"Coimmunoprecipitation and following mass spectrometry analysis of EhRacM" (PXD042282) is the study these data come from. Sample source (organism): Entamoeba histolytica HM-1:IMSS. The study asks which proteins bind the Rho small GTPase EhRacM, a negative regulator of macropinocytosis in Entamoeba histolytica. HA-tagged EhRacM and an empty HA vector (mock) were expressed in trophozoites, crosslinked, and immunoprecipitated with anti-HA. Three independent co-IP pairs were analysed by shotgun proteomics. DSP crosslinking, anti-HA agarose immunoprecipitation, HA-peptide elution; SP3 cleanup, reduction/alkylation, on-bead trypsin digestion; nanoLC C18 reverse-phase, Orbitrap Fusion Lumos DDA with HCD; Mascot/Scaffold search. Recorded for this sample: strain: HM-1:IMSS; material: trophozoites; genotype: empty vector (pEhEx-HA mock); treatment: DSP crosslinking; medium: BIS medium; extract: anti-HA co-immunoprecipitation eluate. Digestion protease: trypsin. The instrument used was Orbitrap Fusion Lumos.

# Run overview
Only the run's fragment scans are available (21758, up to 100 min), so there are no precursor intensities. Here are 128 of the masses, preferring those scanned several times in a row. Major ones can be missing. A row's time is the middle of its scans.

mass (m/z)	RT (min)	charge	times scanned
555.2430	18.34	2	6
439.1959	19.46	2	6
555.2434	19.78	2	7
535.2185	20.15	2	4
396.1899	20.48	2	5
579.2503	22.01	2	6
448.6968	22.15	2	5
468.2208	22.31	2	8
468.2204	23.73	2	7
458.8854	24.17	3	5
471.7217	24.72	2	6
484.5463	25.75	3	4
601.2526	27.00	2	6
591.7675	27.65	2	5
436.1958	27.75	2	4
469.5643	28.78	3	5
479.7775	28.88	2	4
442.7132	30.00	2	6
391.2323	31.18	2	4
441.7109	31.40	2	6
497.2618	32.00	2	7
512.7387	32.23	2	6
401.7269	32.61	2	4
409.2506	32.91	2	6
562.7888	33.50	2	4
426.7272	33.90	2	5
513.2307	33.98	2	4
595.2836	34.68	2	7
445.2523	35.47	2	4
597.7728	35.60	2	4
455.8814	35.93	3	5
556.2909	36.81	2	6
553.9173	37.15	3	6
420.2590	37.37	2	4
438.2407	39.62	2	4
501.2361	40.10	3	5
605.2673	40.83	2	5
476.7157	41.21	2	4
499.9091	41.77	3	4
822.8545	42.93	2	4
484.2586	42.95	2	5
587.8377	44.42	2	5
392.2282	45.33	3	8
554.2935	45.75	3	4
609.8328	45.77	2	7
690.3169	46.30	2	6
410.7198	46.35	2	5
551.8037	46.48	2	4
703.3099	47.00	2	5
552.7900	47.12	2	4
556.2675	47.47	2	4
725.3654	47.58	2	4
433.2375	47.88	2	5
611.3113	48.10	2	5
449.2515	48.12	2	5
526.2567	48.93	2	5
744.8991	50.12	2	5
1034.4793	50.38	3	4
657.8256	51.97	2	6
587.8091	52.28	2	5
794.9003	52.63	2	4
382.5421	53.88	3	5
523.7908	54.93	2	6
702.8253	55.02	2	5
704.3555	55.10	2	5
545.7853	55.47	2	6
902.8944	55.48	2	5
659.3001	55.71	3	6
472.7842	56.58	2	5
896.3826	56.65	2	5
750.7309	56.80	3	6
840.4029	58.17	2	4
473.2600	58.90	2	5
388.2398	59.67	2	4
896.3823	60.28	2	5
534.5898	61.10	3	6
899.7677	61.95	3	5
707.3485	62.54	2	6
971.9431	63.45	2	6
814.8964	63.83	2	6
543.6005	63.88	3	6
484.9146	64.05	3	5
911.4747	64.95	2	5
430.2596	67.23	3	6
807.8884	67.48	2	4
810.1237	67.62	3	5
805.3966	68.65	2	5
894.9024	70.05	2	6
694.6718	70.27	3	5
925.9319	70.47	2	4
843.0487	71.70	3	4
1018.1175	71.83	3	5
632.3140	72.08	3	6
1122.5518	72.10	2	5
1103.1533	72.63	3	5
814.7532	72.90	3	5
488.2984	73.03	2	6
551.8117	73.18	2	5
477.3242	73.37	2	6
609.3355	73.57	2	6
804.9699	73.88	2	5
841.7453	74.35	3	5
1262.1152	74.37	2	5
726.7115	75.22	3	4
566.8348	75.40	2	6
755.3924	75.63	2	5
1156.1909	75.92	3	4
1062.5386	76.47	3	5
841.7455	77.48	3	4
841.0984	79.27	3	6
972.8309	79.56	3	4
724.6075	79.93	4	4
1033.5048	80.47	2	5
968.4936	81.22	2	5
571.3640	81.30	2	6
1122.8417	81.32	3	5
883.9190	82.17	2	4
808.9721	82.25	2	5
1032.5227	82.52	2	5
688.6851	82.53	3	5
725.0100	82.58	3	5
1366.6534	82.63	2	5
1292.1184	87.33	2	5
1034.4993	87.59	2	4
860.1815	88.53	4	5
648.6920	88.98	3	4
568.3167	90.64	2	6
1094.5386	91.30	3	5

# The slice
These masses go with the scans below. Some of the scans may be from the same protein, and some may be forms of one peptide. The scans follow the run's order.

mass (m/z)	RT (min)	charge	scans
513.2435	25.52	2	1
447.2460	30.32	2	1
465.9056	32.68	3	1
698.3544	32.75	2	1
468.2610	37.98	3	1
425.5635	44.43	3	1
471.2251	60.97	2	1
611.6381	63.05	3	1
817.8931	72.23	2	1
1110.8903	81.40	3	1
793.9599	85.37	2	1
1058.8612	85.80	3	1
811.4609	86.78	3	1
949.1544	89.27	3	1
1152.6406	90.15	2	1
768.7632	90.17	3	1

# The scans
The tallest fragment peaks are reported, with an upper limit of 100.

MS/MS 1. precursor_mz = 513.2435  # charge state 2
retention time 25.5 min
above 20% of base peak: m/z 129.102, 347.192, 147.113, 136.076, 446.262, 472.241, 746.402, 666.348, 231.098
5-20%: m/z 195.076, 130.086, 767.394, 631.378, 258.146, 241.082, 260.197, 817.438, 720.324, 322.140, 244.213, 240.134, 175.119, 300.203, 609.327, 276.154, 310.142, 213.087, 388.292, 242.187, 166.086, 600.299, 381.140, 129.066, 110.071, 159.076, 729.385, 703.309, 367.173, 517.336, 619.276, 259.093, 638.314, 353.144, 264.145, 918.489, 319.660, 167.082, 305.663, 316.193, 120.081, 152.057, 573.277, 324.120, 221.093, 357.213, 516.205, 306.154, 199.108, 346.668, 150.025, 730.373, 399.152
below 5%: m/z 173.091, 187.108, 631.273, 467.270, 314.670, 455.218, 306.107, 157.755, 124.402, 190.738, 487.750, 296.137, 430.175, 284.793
Best candidate: EETGYVAEK [secure, 99%]
Protein: MuT/nudix family protein (EHI_097930, C4M491)
Peaks accounted for:
129.102: y1-H2O
130.086: y1-NH3
136.076: immonium Y
147.113: y1
231.098: a2
241.082: b2-H2O
258.146: y2-H2O
259.093: b2
276.154: y2
322.140: int. TGY
347.192: y3
399.152: b4-H2O
446.262: y4
609.327: y5
666.348: y6
767.394: y7

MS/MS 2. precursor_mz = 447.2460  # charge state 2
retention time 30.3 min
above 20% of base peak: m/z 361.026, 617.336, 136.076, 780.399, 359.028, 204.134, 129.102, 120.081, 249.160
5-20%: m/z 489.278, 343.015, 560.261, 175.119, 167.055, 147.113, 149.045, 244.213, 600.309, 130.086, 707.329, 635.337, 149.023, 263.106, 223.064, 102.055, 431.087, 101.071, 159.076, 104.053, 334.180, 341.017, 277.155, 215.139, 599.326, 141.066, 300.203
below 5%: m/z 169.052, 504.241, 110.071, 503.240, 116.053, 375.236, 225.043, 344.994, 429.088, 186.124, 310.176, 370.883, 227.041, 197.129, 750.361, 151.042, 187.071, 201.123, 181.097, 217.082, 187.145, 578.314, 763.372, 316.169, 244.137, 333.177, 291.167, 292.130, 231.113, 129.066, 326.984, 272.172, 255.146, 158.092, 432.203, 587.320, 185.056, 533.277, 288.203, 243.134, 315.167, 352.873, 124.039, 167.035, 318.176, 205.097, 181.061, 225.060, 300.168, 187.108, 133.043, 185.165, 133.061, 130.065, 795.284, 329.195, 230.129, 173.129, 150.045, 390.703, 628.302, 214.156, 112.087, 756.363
Best candidate: IYQNSLR [secure, 99%]
Protein: Uncharacterized protein (EHI_163520, C4M3T3)
Peaks accounted for:
101.071: immonium Q
112.087: immonium R-NH3
136.076: immonium Y
158.092: y1-NH3
175.119: y1
249.160: a2
277.155: b2
288.203: y2
300.168: y5-H2O(2+)
315.167: int. NSL
375.236: y3
390.703: y6(2+)
489.278: y4
599.326: y5-H2O
600.309: y5-NH3
617.336: y5
763.372: y6-NH3
780.399: y6

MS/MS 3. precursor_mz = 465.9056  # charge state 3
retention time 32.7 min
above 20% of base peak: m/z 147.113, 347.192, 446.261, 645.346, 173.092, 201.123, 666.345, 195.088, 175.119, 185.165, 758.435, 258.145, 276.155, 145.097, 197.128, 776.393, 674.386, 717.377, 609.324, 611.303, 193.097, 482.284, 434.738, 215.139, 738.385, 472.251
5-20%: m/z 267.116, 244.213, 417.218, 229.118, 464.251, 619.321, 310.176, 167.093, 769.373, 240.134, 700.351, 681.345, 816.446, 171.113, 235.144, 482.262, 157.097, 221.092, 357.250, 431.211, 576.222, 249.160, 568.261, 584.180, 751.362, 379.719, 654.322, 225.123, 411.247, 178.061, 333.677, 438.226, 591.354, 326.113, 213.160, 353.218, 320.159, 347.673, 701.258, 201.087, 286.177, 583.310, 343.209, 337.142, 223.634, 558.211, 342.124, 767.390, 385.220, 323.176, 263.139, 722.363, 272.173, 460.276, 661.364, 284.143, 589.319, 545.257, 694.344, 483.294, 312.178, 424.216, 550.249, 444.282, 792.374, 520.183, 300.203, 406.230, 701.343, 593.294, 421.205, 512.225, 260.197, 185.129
Compared with scan 1, this peptide measures about 370.22 Da heavier. Recurring here: that scan's y1, y2, y3, y4, y5, y6 and y7.
Best candidate: ELKEETGYVAEK [secure, 99%]
Protein: MuT/nudix family protein (EHI_097930, C4M491)
Peaks accounted for:
147.113: y1
215.139: a2
223.634: y4(2+)
225.123: b2-H2O
258.145: y2-H2O
276.155: y2
320.159: int. GYV
333.677: y6(2+)
347.192: y3
353.218: b3-H2O
421.205: int. TGYV
446.261: y4
482.262: b4-H2O
609.324: y5
611.303: b5-H2O
666.345: y6
767.390: y7
769.373: b7-H2O
Likely co-fragmented peptide: GHM(+15.99)FSPLK, charge 2, m/z 466.74; its peaks: b2 195.088, y2 260.197, b3 342.124, y3 357.250, y4 444.282, b5 576.222, y5 591.354, y6 738.385

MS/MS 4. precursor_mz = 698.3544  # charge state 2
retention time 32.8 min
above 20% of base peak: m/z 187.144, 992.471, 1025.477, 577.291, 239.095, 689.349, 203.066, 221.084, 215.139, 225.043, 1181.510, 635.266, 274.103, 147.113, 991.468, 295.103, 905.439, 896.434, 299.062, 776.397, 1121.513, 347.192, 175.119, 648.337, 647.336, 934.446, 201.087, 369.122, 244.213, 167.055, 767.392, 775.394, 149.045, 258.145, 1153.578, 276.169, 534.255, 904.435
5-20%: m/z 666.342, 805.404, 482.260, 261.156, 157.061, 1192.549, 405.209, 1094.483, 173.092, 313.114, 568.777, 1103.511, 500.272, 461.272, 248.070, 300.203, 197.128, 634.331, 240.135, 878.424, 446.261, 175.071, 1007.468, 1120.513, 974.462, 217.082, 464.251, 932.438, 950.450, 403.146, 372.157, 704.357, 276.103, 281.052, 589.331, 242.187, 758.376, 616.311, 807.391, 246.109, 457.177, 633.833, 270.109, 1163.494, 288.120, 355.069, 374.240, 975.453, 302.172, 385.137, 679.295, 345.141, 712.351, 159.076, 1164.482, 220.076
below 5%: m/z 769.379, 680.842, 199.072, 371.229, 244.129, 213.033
The same neutral mass as scan 3, at another charge and at about the same time. Recurring here: scan 3's y1, y3, y4, y6 and y7.
Best candidate: ELKEETGYVAEK [secure, 99%]
Protein: MuT/nudix family protein (EHI_097930, C4M491)
Peaks accounted for:
147.113: y1
215.139: a2
258.145: y2-H2O
270.109: int. ETG-H2O
288.120: int. ETG
347.192: y3
371.229: b3
446.261: y4
482.260: b4-H2O
500.272: b4
568.777: y10-NH3(2+)
577.291: y10(2+)
633.833: y11(2+)
648.337: y6-H2O
666.342: y6
689.349: parent-H2O(2+)
712.351: b6-H2O
767.392: y7
769.379: b7-H2O
878.424: y8-H2O
896.434: y8
932.438: b8-H2O
950.450: b8
1007.468: y9-H2O
1025.477: y9
1153.578: y10

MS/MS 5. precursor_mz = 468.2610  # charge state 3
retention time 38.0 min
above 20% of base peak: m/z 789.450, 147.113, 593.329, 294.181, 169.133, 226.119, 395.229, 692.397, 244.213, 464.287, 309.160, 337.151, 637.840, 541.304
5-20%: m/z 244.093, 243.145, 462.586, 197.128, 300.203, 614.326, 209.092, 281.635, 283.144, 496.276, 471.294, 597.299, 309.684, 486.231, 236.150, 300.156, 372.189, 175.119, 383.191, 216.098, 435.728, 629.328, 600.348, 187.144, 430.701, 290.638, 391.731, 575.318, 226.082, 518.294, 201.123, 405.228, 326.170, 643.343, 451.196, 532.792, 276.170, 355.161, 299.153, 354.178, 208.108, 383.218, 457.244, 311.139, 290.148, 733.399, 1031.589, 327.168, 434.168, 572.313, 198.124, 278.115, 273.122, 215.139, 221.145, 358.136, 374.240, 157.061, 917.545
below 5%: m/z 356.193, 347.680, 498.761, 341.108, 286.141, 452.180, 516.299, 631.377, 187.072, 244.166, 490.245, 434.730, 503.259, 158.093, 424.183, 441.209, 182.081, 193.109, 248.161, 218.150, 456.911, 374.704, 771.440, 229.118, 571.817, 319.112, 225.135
Best candidate: KNENKPVEGLFK [secure, 99%]
Protein: very-long-chain (3R)-3-hydroxyacyl-CoA dehydratase (EHI_110570, C4LUA6)
Peaks accounted for:
147.113: y1
169.133: int. PV-CO
187.072: int. EG
197.128: int. PV
201.123: int. VE-CO
216.098: int. NE-CO
225.135: b2-H2O
226.082: int. NE-H2O
226.119: b2-NH3
229.118: int. VE
243.145: b2
244.093: int. NE
276.170: y2-H2O
286.141: int. VEG
294.181: y2
299.153: b5-NH3(2+)
300.156: int. EGL
326.170: int. PVE
347.680: b6-NH3(2+)
354.178: b3-H2O
355.161: b3-NH3
356.193: b6(2+)
358.136: int. NEN
372.189: b3
383.191: int. PVEG
395.229: y7(2+)
462.586: parent-NH3(3+)
464.287: y4
486.231: b4
490.245: b9-NH3(2+)
496.276: int. PVEGL
498.761: b9(2+)
516.299: y9(2+)
571.817: y10-H2O(2+)
575.318: y5-H2O
593.329: y5
597.299: b5-NH3
614.326: b5
629.328: y11-NH3(2+)
637.840: y11(2+)
643.343: int. PVEGLF
692.397: y6
771.440: y7-H2O
789.450: y7
917.545: y8
1031.589: y9

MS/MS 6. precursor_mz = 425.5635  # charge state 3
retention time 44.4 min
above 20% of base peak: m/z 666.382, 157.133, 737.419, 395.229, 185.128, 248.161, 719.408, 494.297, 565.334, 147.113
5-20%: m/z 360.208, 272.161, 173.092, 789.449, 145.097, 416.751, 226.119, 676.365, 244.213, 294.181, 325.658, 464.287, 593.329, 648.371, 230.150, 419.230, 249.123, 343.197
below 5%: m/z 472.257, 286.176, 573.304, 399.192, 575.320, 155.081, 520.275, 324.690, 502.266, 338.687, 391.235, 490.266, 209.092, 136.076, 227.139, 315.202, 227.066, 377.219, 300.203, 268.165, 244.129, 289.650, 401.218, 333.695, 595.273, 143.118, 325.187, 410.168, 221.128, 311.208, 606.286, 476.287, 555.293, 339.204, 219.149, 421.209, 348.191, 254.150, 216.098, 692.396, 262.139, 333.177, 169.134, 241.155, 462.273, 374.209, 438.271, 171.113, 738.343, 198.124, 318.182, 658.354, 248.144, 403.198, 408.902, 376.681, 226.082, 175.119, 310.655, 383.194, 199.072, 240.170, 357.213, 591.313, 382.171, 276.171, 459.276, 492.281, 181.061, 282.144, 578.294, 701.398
Relative to scan 5, this peptide measures about 128.09 Da lighter. Shared peaks include scan 5's y1, y2, y4, y5, y6, y7 and y7(2+).
Best candidate: NENKPVEGLFK [secure, 99%]
Protein: very-long-chain (3R)-3-hydroxyacyl-CoA dehydratase (EHI_110570, C4LUA6)
Peaks accounted for:
147.113: y1
216.098: a2
226.082: b2-H2O
227.066: b2-NH3
276.171: y2-H2O
294.181: y2
395.229: y7(2+)
459.276: y8(2+)
464.287: y4
575.320: y5-H2O
593.329: y5
692.396: y6
789.449: y7
Likely co-fragmented peptide: LATAVFTK, charge 2, m/z 425.75; its peaks: b2 185.128, y2 248.161, b3 286.176, b4 357.213, y4 494.297, y5 565.334, y6 666.382, y7 737.419

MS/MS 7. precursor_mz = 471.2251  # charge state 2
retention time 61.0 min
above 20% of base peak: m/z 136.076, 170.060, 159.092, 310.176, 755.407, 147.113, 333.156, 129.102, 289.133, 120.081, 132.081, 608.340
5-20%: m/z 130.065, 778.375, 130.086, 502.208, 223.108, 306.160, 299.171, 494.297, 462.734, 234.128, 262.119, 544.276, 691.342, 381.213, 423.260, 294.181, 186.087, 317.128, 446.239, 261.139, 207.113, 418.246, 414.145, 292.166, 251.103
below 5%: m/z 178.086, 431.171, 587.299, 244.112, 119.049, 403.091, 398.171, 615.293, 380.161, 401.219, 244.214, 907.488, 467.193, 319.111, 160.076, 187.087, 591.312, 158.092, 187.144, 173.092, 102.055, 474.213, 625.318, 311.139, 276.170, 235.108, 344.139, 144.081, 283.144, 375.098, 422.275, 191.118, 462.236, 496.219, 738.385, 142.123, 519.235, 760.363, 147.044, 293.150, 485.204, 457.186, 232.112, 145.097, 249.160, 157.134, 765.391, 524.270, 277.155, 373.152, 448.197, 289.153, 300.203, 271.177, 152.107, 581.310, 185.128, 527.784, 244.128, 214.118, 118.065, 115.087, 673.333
Best candidate: YSFYSFK [secure, 99%]
Protein: very-long-chain (3R)-3-hydroxyacyl-CoA dehydratase (EHI_110570, C4LUA6)
Peaks accounted for:
120.081: immonium F
129.102: y1-H2O
130.086: y1-NH3
136.076: immonium Y
147.113: y1
223.108: a2
251.103: b2
276.170: y2-H2O
277.155: y2-NH3
294.181: y2
380.161: b3-H2O
381.213: y3
398.171: b3
485.204: int. SFYS
544.276: y4
673.333: y5-H2O
691.342: y5
760.363: y6-H2O
778.375: y6
Likely co-fragmented peptide: WFNAIYK, charge 2, m/z 471.25; its peaks: y2 310.176, y3 423.260, b3 448.197, y4 494.297, b4 519.235, y5 608.340, y6 755.407

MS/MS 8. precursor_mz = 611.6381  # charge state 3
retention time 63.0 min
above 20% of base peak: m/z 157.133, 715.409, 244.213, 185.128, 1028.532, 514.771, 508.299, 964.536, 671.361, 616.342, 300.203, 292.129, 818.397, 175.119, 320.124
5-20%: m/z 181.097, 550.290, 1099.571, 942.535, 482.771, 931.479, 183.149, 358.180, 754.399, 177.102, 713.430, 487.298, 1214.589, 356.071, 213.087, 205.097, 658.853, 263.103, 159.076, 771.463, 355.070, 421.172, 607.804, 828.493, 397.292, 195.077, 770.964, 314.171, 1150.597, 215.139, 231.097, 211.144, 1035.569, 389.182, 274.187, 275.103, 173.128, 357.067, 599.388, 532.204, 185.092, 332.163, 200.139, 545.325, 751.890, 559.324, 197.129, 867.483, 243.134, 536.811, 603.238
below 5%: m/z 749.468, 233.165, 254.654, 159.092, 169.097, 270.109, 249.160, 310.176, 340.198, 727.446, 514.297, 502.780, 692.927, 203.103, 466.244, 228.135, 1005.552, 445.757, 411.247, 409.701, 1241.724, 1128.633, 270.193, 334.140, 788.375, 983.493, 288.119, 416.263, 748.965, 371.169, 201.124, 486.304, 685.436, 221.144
Best candidate: ALETGFDAPLM(+15.99)YPHVR [secure, 99%]
Protein: very-long-chain (3R)-3-hydroxyacyl-CoA dehydratase (EHI_110570, C4LUA6)
Peaks accounted for:
157.133: a2
175.119: y1
185.128: b2
254.654: y4(2+)
270.109: int. ETG-H2O
274.187: y2
288.119: int. ETG
314.171: b3
320.124: int. GFD
334.140: int. FDA
358.180: int. PLM(+15.99)
409.701: y6(2+)
411.247: y3
421.172: int. TGFD
466.244: y7(2+)
482.771: y8-CH4SO(2+)
508.299: y4
514.771: y8(2+)
550.290: y9(2+)
607.804: y10(2+)
671.361: y5
754.399: y6-CH4SO
818.397: y6
867.483: y7-CH4SO
931.479: y7
964.536: y8-CH4SO
1028.532: y8
1035.569: y9-CH4SO
1099.571: y9
1150.597: y10-CH4SO
1214.589: y10

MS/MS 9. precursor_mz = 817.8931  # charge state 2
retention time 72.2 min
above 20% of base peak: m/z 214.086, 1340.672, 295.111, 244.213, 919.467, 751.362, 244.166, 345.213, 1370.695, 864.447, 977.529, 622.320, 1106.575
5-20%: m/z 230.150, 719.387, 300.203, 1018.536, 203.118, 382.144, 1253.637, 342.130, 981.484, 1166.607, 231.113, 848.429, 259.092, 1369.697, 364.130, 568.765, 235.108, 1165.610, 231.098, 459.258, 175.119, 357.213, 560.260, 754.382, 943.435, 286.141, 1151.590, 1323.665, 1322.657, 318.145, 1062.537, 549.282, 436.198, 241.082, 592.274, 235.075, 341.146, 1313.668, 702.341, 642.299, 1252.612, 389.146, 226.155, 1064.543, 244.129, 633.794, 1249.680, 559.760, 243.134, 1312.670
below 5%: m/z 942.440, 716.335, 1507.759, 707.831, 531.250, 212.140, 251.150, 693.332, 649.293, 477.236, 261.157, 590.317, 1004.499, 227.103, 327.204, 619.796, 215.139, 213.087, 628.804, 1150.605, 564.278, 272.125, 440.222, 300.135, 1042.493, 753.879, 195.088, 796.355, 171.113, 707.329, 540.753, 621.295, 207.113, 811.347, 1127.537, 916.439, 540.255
Best candidate: FM(+15.99)SFELLEYNTPK [secure, 99%]
Protein: MuT/nudix family protein (EHI_097930, C4M491)
Peaks accounted for:
226.155: y2-H2O
231.113: b2-CH4SO
244.166: y2
295.111: b2
318.145: b3-CH4SO
327.204: y3-H2O
345.213: y3
364.130: b3-H2O
382.144: b3
459.258: y4
477.236: int. SFEL
622.320: y5
751.362: y6
864.447: y7
977.529: y8
1106.575: y9
1253.637: y10
1322.657: y11-H2O
1323.665: y11-H2O+i
1340.672: y11
Likely co-fragmented peptide: EETKPEDIHGFFVAEGILTC(+57.02)R, charge 3, m/z 816.73; its peaks: y1 175.119, b2 259.092, y3 436.198, y4 549.282, y6 719.387, y7 848.429, y8 919.467, b8 942.440, y9 1018.536, y10 1165.610, y11 1312.670, y12 1369.697

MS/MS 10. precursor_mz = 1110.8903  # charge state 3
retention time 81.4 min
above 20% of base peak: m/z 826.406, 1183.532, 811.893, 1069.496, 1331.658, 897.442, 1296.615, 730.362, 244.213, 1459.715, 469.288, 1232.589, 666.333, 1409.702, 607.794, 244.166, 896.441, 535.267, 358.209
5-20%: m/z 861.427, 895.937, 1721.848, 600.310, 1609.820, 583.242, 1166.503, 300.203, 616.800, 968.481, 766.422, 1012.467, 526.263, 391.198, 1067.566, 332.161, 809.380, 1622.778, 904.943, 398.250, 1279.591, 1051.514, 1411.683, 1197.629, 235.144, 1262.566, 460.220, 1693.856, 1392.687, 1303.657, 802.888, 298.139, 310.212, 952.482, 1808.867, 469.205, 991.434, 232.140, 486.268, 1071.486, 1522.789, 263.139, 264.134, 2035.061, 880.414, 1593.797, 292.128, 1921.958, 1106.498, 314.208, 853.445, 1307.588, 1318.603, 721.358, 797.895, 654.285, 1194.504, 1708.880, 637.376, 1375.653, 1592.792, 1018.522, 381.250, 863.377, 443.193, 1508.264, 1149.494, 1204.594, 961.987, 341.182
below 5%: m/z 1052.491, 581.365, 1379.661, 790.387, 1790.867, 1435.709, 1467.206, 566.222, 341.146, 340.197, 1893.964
Best candidate: RVAAAPAESDTYVQYVSLLINGDAPENQNPK [secure, 99%]
Protein: MuT/nudix family protein (EHI_097930, C4M491)
Peaks accounted for:
235.144: b5(2+)
244.166: y2
263.139: int. YV
264.134: int. QY-CO
292.128: int. QY
298.139: int. PAE
314.208: int. SLL
340.197: y3-H2O
341.146: int. PEN
341.182: y3-NH3
358.209: y3
391.198: int. YVQ
398.250: b4
469.205: int. PENQ
469.288: b5
486.268: y4
526.263: b11-H2O(2+)
535.267: b11(2+)
600.310: y5
607.794: b12-H2O(2+)
616.800: b12(2+)
637.376: b7
666.333: b13(2+)
721.358: b14-H2O(2+)
730.362: b14(2+)
766.422: b8
802.888: b15-H2O(2+)
809.380: y7-NH3
811.893: b15(2+)
826.406: y7
853.445: b9
861.427: b16(2+)
880.414: y8-NH3
895.937: b17-H2O(2+)
896.441: b17-H2O(2+)+i
897.442: y8
904.943: b17(2+)
952.482: b18-H2O(2+)
968.481: b10
1012.467: y9
1051.514: b11-H2O
1052.491: b11-NH3
1069.496: y10
1166.503: y11-NH3
1183.532: y11
1204.594: a12
1232.589: b12
1279.591: y12-NH3
1296.615: y12
1303.657: a13
1331.658: b13
1392.687: y13-NH3
1409.702: y13
1459.715: b14
1467.206: y27(2+)
1522.789: y14
1592.792: b30(2+)
1609.820: y15
1622.778: b15
1693.856: a16
1708.880: y16
1721.848: b16
1790.867: b17-H2O
1808.867: b17
1893.964: a18
1921.958: b18
2035.061: b19

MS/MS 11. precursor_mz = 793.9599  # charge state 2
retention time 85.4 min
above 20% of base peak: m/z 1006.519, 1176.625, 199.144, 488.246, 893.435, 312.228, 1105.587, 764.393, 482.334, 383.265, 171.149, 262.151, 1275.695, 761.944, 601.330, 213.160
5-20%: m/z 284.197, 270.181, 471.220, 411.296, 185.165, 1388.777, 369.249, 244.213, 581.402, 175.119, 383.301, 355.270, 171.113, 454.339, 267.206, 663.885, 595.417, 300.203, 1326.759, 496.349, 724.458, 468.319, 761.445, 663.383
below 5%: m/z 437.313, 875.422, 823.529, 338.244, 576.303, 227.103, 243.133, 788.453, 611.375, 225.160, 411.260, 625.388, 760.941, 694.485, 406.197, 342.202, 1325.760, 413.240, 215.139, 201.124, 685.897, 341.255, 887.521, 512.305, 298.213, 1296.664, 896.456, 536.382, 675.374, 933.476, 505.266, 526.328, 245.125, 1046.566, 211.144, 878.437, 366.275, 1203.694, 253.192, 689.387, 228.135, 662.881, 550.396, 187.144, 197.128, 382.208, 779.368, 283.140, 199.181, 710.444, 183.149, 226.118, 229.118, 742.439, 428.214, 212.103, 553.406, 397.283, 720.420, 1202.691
Best candidate: VVLVAVLEYIPESR [secure, 99%]
Protein: very-long-chain (3R)-3-hydroxyacyl-CoA dehydratase (EHI_110570, C4LUA6)
Peaks accounted for:
171.113: int. VA
171.149: a2
175.119: y1
183.149: int. IP-CO
185.165: int. VL-CO
199.144: b2
211.144: int. IP
213.160: int. VL
215.139: int. LE-CO
227.103: int. PE
243.133: int. LE
245.125: y2-NH3
262.151: y2
270.181: int. VAV
284.197: int. LVA
312.228: b3
342.202: int. VLE
383.265: int. VLVA
383.301: a4
406.197: int. LEY
411.296: b4
413.240: int. AVLE
454.339: a5
471.220: y4-NH3
482.334: b5
488.246: y4
505.266: int. VLEY
553.406: a6
581.402: b6
601.330: y5
694.485: b7
764.393: y6
823.529: b8
875.422: y7-H2O
893.435: y7
1006.519: y8
1105.587: y9
1176.625: y10
1275.695: y11
1325.760: b12
1388.777: y12

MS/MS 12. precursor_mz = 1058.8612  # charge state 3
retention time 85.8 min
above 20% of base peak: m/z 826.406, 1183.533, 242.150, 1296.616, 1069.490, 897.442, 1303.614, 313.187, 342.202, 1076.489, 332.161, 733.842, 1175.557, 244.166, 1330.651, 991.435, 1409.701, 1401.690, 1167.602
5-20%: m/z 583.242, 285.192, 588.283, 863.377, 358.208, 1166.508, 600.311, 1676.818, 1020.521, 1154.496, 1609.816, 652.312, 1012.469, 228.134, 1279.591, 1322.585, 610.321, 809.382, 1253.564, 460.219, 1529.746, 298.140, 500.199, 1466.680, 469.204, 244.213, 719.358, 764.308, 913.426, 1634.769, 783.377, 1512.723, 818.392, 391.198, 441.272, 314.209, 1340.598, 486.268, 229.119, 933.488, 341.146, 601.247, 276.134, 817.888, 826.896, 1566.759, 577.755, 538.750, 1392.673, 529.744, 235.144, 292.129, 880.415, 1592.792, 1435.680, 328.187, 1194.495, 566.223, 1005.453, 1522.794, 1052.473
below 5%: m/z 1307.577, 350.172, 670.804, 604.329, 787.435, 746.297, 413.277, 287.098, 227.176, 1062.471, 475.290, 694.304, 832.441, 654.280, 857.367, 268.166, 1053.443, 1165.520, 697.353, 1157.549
Compared with scan 10, the neutral mass is about 156.09 Da lighter. The peaks in common include scan 10's y8, y9, y10, y11, y12, y13, y14 and y15. Moved by the same mass: that scan's b8 to 610.321 (b7 here), b9 to 697.353 (b8 here), b12 to 1076.489 (b11 here), b13 to 1175.557 (b12 here), b14 to 1303.614 (b13 here).
Best candidate: VAAAPAESDTYVQYVSLLINGDAPENQNPK [secure, 99%]
Protein: MuT/nudix family protein (EHI_097930, C4M491)
Peaks accounted for:
227.176: int. LL
228.134: int. VQ
242.150: b3
244.166: y2
285.192: a4
287.098: int. NGD
292.129: int. QY
298.140: int. PAE
313.187: b4
314.209: int. SLL
332.161: int. YVS-H2O
341.146: int. PEN
350.172: int. YVS
358.208: y3
391.198: int. YVQ
413.277: int. VSLL
469.204: int. PENQ
486.268: y4
500.199: int. PAESD
600.311: y5
601.247: int. PAESDT
610.321: b7
697.353: b8
809.382: y7-NH3
826.406: y7
880.415: y8-NH3
897.442: y8
913.426: b10
1012.469: y9
1052.473: y10-NH3
1069.490: y10
1076.489: b11
1157.549: b12-H2O
1165.520: y11-H2O
1166.508: y11-NH3
1175.557: b12
1183.533: y11
1279.591: y12-NH3
1296.616: y12
1303.614: b13
1392.673: y13-NH3
1409.701: y13
1466.680: b14
1522.794: y14
1529.746: y29-NH3(2+)
1592.792: y15-NH3
1609.816: y15
1634.769: b16-H2O

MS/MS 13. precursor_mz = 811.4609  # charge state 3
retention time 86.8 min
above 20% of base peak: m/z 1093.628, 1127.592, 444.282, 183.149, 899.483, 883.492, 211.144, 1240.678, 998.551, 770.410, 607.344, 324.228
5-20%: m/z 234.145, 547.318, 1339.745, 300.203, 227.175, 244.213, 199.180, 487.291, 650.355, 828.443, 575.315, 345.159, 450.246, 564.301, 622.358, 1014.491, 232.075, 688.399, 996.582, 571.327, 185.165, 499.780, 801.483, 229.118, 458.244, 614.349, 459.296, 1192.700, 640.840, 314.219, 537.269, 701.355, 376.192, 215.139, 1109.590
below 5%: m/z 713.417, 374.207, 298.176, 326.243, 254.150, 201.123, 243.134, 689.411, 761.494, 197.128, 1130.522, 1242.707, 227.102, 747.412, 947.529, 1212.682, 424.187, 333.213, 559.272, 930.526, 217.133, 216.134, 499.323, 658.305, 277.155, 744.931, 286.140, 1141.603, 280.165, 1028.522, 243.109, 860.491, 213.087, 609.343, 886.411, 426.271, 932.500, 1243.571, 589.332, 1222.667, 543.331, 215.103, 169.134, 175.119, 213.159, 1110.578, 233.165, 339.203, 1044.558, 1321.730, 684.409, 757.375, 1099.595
Best candidate: KLSGLDVDAVELVPIIYYPISK [secure, 99%]
Protein: MuT/nudix family protein (EHI_097930, C4M491)
Peaks accounted for:
169.134: int. VP-CO
183.149: int. PI-CO
185.165: int. LV-CO
197.128: int. VP
199.180: int. II-CO
201.123: int. LS
211.144: int. PI
213.159: int. LV
215.103: int. DV
215.139: int. EL-CO
216.134: y2-H2O
227.175: int. II
229.118: int. LD
234.145: y2
243.134: int. EL
277.155: int. IY
280.165: int. PIS-H2O
286.140: int. GLD
298.176: int. PIS
324.228: int. PII
374.207: int. YPI
424.187: int. YYP
426.271: y4-H2O
444.282: y4
450.246: b9(2+)
487.291: int. PIIY
499.323: b5
499.780: b10(2+)
537.269: int. IYYP
547.318: y9(2+)
564.301: b11(2+)
589.332: y5-H2O
607.344: y5
614.349: b6
650.355: int. PIIYY
713.417: b7
747.412: int. PIIYYP
770.410: y6
828.443: b8
883.492: y7
899.483: b9
996.582: y8
998.551: b10
1093.628: y9
1099.595: a11
1109.590: b11-H2O
1127.592: b11
1192.700: y10
1212.682: a12
1222.667: b12-H2O
1240.678: b12
1321.730: b13-H2O
1339.745: b13
Likely co-fragmented peptide: AC(+57.02)LLLIFGEEENNELINQVSK, charge 3, m/z 811.75; its peaks: b2 232.075, y3 333.213, b3 345.159, b4 458.244, b5 571.327, y5 575.315, b6 684.409, y6 688.399, y7 801.483, y8 930.526

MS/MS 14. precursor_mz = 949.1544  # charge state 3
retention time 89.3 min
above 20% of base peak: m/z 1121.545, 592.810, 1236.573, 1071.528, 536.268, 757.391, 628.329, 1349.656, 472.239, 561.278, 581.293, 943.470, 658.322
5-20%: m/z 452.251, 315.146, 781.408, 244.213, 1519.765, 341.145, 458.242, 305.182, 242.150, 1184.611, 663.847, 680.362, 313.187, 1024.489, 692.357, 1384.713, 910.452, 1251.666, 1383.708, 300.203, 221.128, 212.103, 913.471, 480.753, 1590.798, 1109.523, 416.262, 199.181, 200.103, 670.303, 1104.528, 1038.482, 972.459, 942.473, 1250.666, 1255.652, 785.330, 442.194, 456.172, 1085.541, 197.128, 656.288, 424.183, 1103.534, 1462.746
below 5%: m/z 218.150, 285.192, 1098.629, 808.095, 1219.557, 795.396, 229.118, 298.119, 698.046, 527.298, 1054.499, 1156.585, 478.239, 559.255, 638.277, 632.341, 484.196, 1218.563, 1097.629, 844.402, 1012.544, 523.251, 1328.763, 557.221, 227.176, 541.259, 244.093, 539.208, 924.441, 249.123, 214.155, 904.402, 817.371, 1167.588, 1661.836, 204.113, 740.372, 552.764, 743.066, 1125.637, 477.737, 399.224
Best candidate: VPVNTM(+15.99)VWQLAAGLIDPNETVEFSAK [secure, 98%]
Protein: MuT/nudix family protein (EHI_097930, C4M491)
Peaks accounted for:
197.128: b2
199.181: int. LI-CO
200.103: int. AAG
212.103: int. PN
214.155: int. QL-CO
218.150: y2
227.176: int. LI
229.118: int. ID
242.150: int. QL
244.093: int. NE
305.182: y3
313.187: int. QLA
315.146: int. WQ
341.145: int. PNE
399.224: int. GLID
442.194: int. PNET
452.251: y4
456.172: int. DPNE
527.298: int. VWQL
541.259: int. PNETV
552.764: y10-NH3(2+)
559.255: int. PVNTM(+15.99)
561.278: y10(2+)
581.293: y5
658.322: b6
670.303: int. PNETVE
680.362: y6
740.372: b7-NH3
757.391: b7
781.408: y7
910.452: y8
943.470: b8
1024.489: y9
1054.499: b9-NH3
1071.528: b9
1103.534: y10-H2O
1104.528: y10-NH3
1121.545: y10
1167.588: b10-NH3
1184.611: b10
1218.563: y11-H2O
1219.557: y11-NH3
1236.573: y11
1255.652: b11
1349.656: y12
1383.708: b13
1384.713: b13+i
1462.746: y13
1519.765: y14
1590.798: y15
1661.836: y16

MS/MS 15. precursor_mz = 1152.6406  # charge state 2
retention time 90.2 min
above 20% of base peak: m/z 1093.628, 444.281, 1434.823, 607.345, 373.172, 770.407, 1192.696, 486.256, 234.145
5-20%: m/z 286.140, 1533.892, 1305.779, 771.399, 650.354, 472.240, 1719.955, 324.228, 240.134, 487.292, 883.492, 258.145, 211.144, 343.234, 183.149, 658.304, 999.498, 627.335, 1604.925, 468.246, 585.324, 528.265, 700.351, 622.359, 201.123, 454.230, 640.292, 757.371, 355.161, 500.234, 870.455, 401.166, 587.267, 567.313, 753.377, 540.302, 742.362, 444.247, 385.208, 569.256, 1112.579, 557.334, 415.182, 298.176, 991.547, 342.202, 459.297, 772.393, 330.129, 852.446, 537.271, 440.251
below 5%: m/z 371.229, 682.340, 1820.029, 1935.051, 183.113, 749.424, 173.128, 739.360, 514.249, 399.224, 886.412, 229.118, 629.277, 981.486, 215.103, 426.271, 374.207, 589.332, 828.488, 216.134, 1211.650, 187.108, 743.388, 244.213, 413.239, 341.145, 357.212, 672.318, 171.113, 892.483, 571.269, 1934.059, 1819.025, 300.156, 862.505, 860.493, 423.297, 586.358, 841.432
Against scan 13, this peptide measures about 128.09 Da lighter. Recurring here: scan 13's y2, y4, y5, y6, y7, y9 and y10. Shifted by that mass: scan 13's b5 to 371.229 (b4 here), b6 to 486.256 (b5 here), b7 to 585.324 (b6 here), b8 to 700.351 (b7 here), b10 to 870.455 (b9 here).
Best candidate: LSGLDVDAVELVPIIYYPISK [secure, 99%]
Protein: MuT/nudix family protein (EHI_097930, C4M491)
Peaks accounted for:
171.113: int. GL
173.128: a2
183.113: b2-H2O
183.149: int. PI-CO
187.108: int. DV-CO
201.123: b2
211.144: int. PI
215.103: int. DV
216.134: y2-H2O
229.118: int. LD
234.145: y2
240.134: b3-H2O
258.145: b3
286.140: int. GLD
298.176: int. PIS
300.156: int. AVE
324.228: int. PII
330.129: int. DVD
342.202: int. VEL
343.234: a4
371.229: b4
373.172: int. SGLD
374.207: int. YPI
385.208: int. GLDV
401.166: int. DVDA
413.239: int. AVEL
415.182: int. DAVE
423.297: int. LVPI
426.271: y4-H2O
444.281: y4
468.246: b5-H2O
486.256: b5
487.292: int. PIIY
537.271: int. IYYP
567.313: b6-H2O
585.324: b6
589.332: y5-H2O
607.345: y5
650.354: int. PIIYY
682.340: b7-H2O
700.351: b7
753.377: b8-H2O
770.407: y6
852.446: b9-H2O
870.455: b9
883.492: y7
981.486: b10-H2O
999.498: b10
1093.628: y9
1112.579: b11
1192.696: y10
1211.650: b12
1305.779: y11
1434.823: y12
1533.892: y13
1604.925: y14
1719.955: y15
1819.025: y16
1820.029: y16+i
1934.059: y17
1935.051: y17+i

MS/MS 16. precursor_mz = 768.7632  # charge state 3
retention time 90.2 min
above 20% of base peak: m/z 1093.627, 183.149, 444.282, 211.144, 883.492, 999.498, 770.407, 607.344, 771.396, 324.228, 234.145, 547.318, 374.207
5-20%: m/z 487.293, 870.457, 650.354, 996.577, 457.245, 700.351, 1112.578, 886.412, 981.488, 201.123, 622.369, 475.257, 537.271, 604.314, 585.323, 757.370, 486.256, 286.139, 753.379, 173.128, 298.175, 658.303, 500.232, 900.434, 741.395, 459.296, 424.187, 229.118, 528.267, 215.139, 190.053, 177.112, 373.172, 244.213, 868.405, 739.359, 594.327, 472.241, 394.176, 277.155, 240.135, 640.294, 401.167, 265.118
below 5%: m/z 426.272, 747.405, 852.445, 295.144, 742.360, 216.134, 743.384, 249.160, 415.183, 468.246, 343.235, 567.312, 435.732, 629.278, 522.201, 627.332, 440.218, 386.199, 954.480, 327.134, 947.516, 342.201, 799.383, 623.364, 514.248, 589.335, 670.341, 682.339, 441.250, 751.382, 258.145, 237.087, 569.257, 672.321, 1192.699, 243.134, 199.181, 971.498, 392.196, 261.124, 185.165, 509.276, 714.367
Same neutral mass as scan 15, in a different charge state and at about the same time. Recurring here: that scan's b11, y2, y4, y5, y6, y7, y9 and y10.
Best candidate: LSGLDVDAVELVPIIYYPISK [secure, 99%]
Protein: MuT/nudix family protein (EHI_097930, C4M491)
Peaks accounted for:
173.128: a2
183.149: int. PI-CO
201.123: b2
211.144: int. PI
215.139: int. EL-CO
216.134: y2-H2O
229.118: int. LD
234.145: y2
240.135: b3-H2O
243.134: int. EL
249.160: int. IY-CO
258.145: b3
261.124: int. YP
277.155: int. IY
286.139: int. GLD
298.175: int. PIS
324.228: int. PII
327.134: int. YY
342.201: int. VEL
373.172: int. SGLD
374.207: int. YPI
401.167: int. DVDA
415.183: int. DAVE
424.187: int. YYP
426.272: y4-H2O
440.218: int. IYY
444.282: y4
468.246: b5-H2O
486.256: b5
487.293: int. PIIY
537.271: int. IYYP
547.318: y9(2+)
567.312: b6-H2O
585.323: b6
589.335: y5-H2O
607.344: y5
650.354: int. PIIYY
682.339: b7-H2O
700.351: b7
747.405: int. PIIYYP
753.379: b8-H2O
770.407: y6
852.445: b9-H2O
870.457: b9
883.492: y7
971.498: a10
981.488: b10-H2O
996.577: y8
999.498: b10
1093.627: y9
1112.578: b11
1192.699: y10

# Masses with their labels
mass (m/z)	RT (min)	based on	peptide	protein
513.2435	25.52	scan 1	EETGYVAEK	MuT/nudix family protein (C4M491)
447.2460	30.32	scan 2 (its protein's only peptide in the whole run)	IYQNSLR	Uncharacterized protein (C4M3T3) (rests on one peptide)
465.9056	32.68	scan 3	ELKEETGYVAEK	MuT/nudix family protein (C4M491)
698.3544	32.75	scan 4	ELKEETGYVAEK	MuT/nudix family protein (C4M491)
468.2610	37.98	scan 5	KNENKPVEGLFK	very-long-chain (3R)-3-hydroxyacyl-CoA dehydratase (C4LUA6)
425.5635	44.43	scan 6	NENKPVEGLFK	very-long-chain (3R)-3-hydroxyacyl-CoA dehydratase (C4LUA6)
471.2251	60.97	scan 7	YSFYSFK	very-long-chain (3R)-3-hydroxyacyl-CoA dehydratase (C4LUA6)
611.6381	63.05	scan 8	ALETGFDAPLM(+15.99)YPHVR	very-long-chain (3R)-3-hydroxyacyl-CoA dehydratase (C4LUA6)
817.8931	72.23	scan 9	FM(+15.99)SFELLEYNTPK	MuT/nudix family protein (C4M491)
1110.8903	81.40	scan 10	RVAAAPAESDTYVQYVSLLINGDAPENQNPK	MuT/nudix family protein (C4M491)
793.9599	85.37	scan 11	VVLVAVLEYIPESR	very-long-chain (3R)-3-hydroxyacyl-CoA dehydratase (C4LUA6)
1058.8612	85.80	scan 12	VAAAPAESDTYVQYVSLLINGDAPENQNPK	MuT/nudix family protein (C4M491)
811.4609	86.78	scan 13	KLSGLDVDAVELVPIIYYPISK	MuT/nudix family protein (C4M491)
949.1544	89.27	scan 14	VPVNTM(+15.99)VWQLAAGLIDPNETVEFSAK	MuT/nudix family protein (C4M491)
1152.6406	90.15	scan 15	LSGLDVDAVELVPIIYYPISK	MuT/nudix family protein (C4M491)
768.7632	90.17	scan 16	LSGLDVDAVELVPIIYYPISK	MuT/nudix family protein (C4M491)

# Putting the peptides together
- Scans 1, 3, 4, 9, 10, 12, 13, 14, 15 and 16: 8 peptides of MuT/nudix family protein (EHI_097930, C4M491). These scans cover residues 23-35, 49-70, 83-108, 110-121 and 128-158 of its 209 residues.
- Scans 5, 6, 7, 8 and 11: 5 peptides of very-long-chain (3R)-3-hydroxyacyl-CoA dehydratase (EHI_110570, C4LUA6). These scans cover residues 30-45, 82-95, 114-120 and 204-215 of its 218 residues.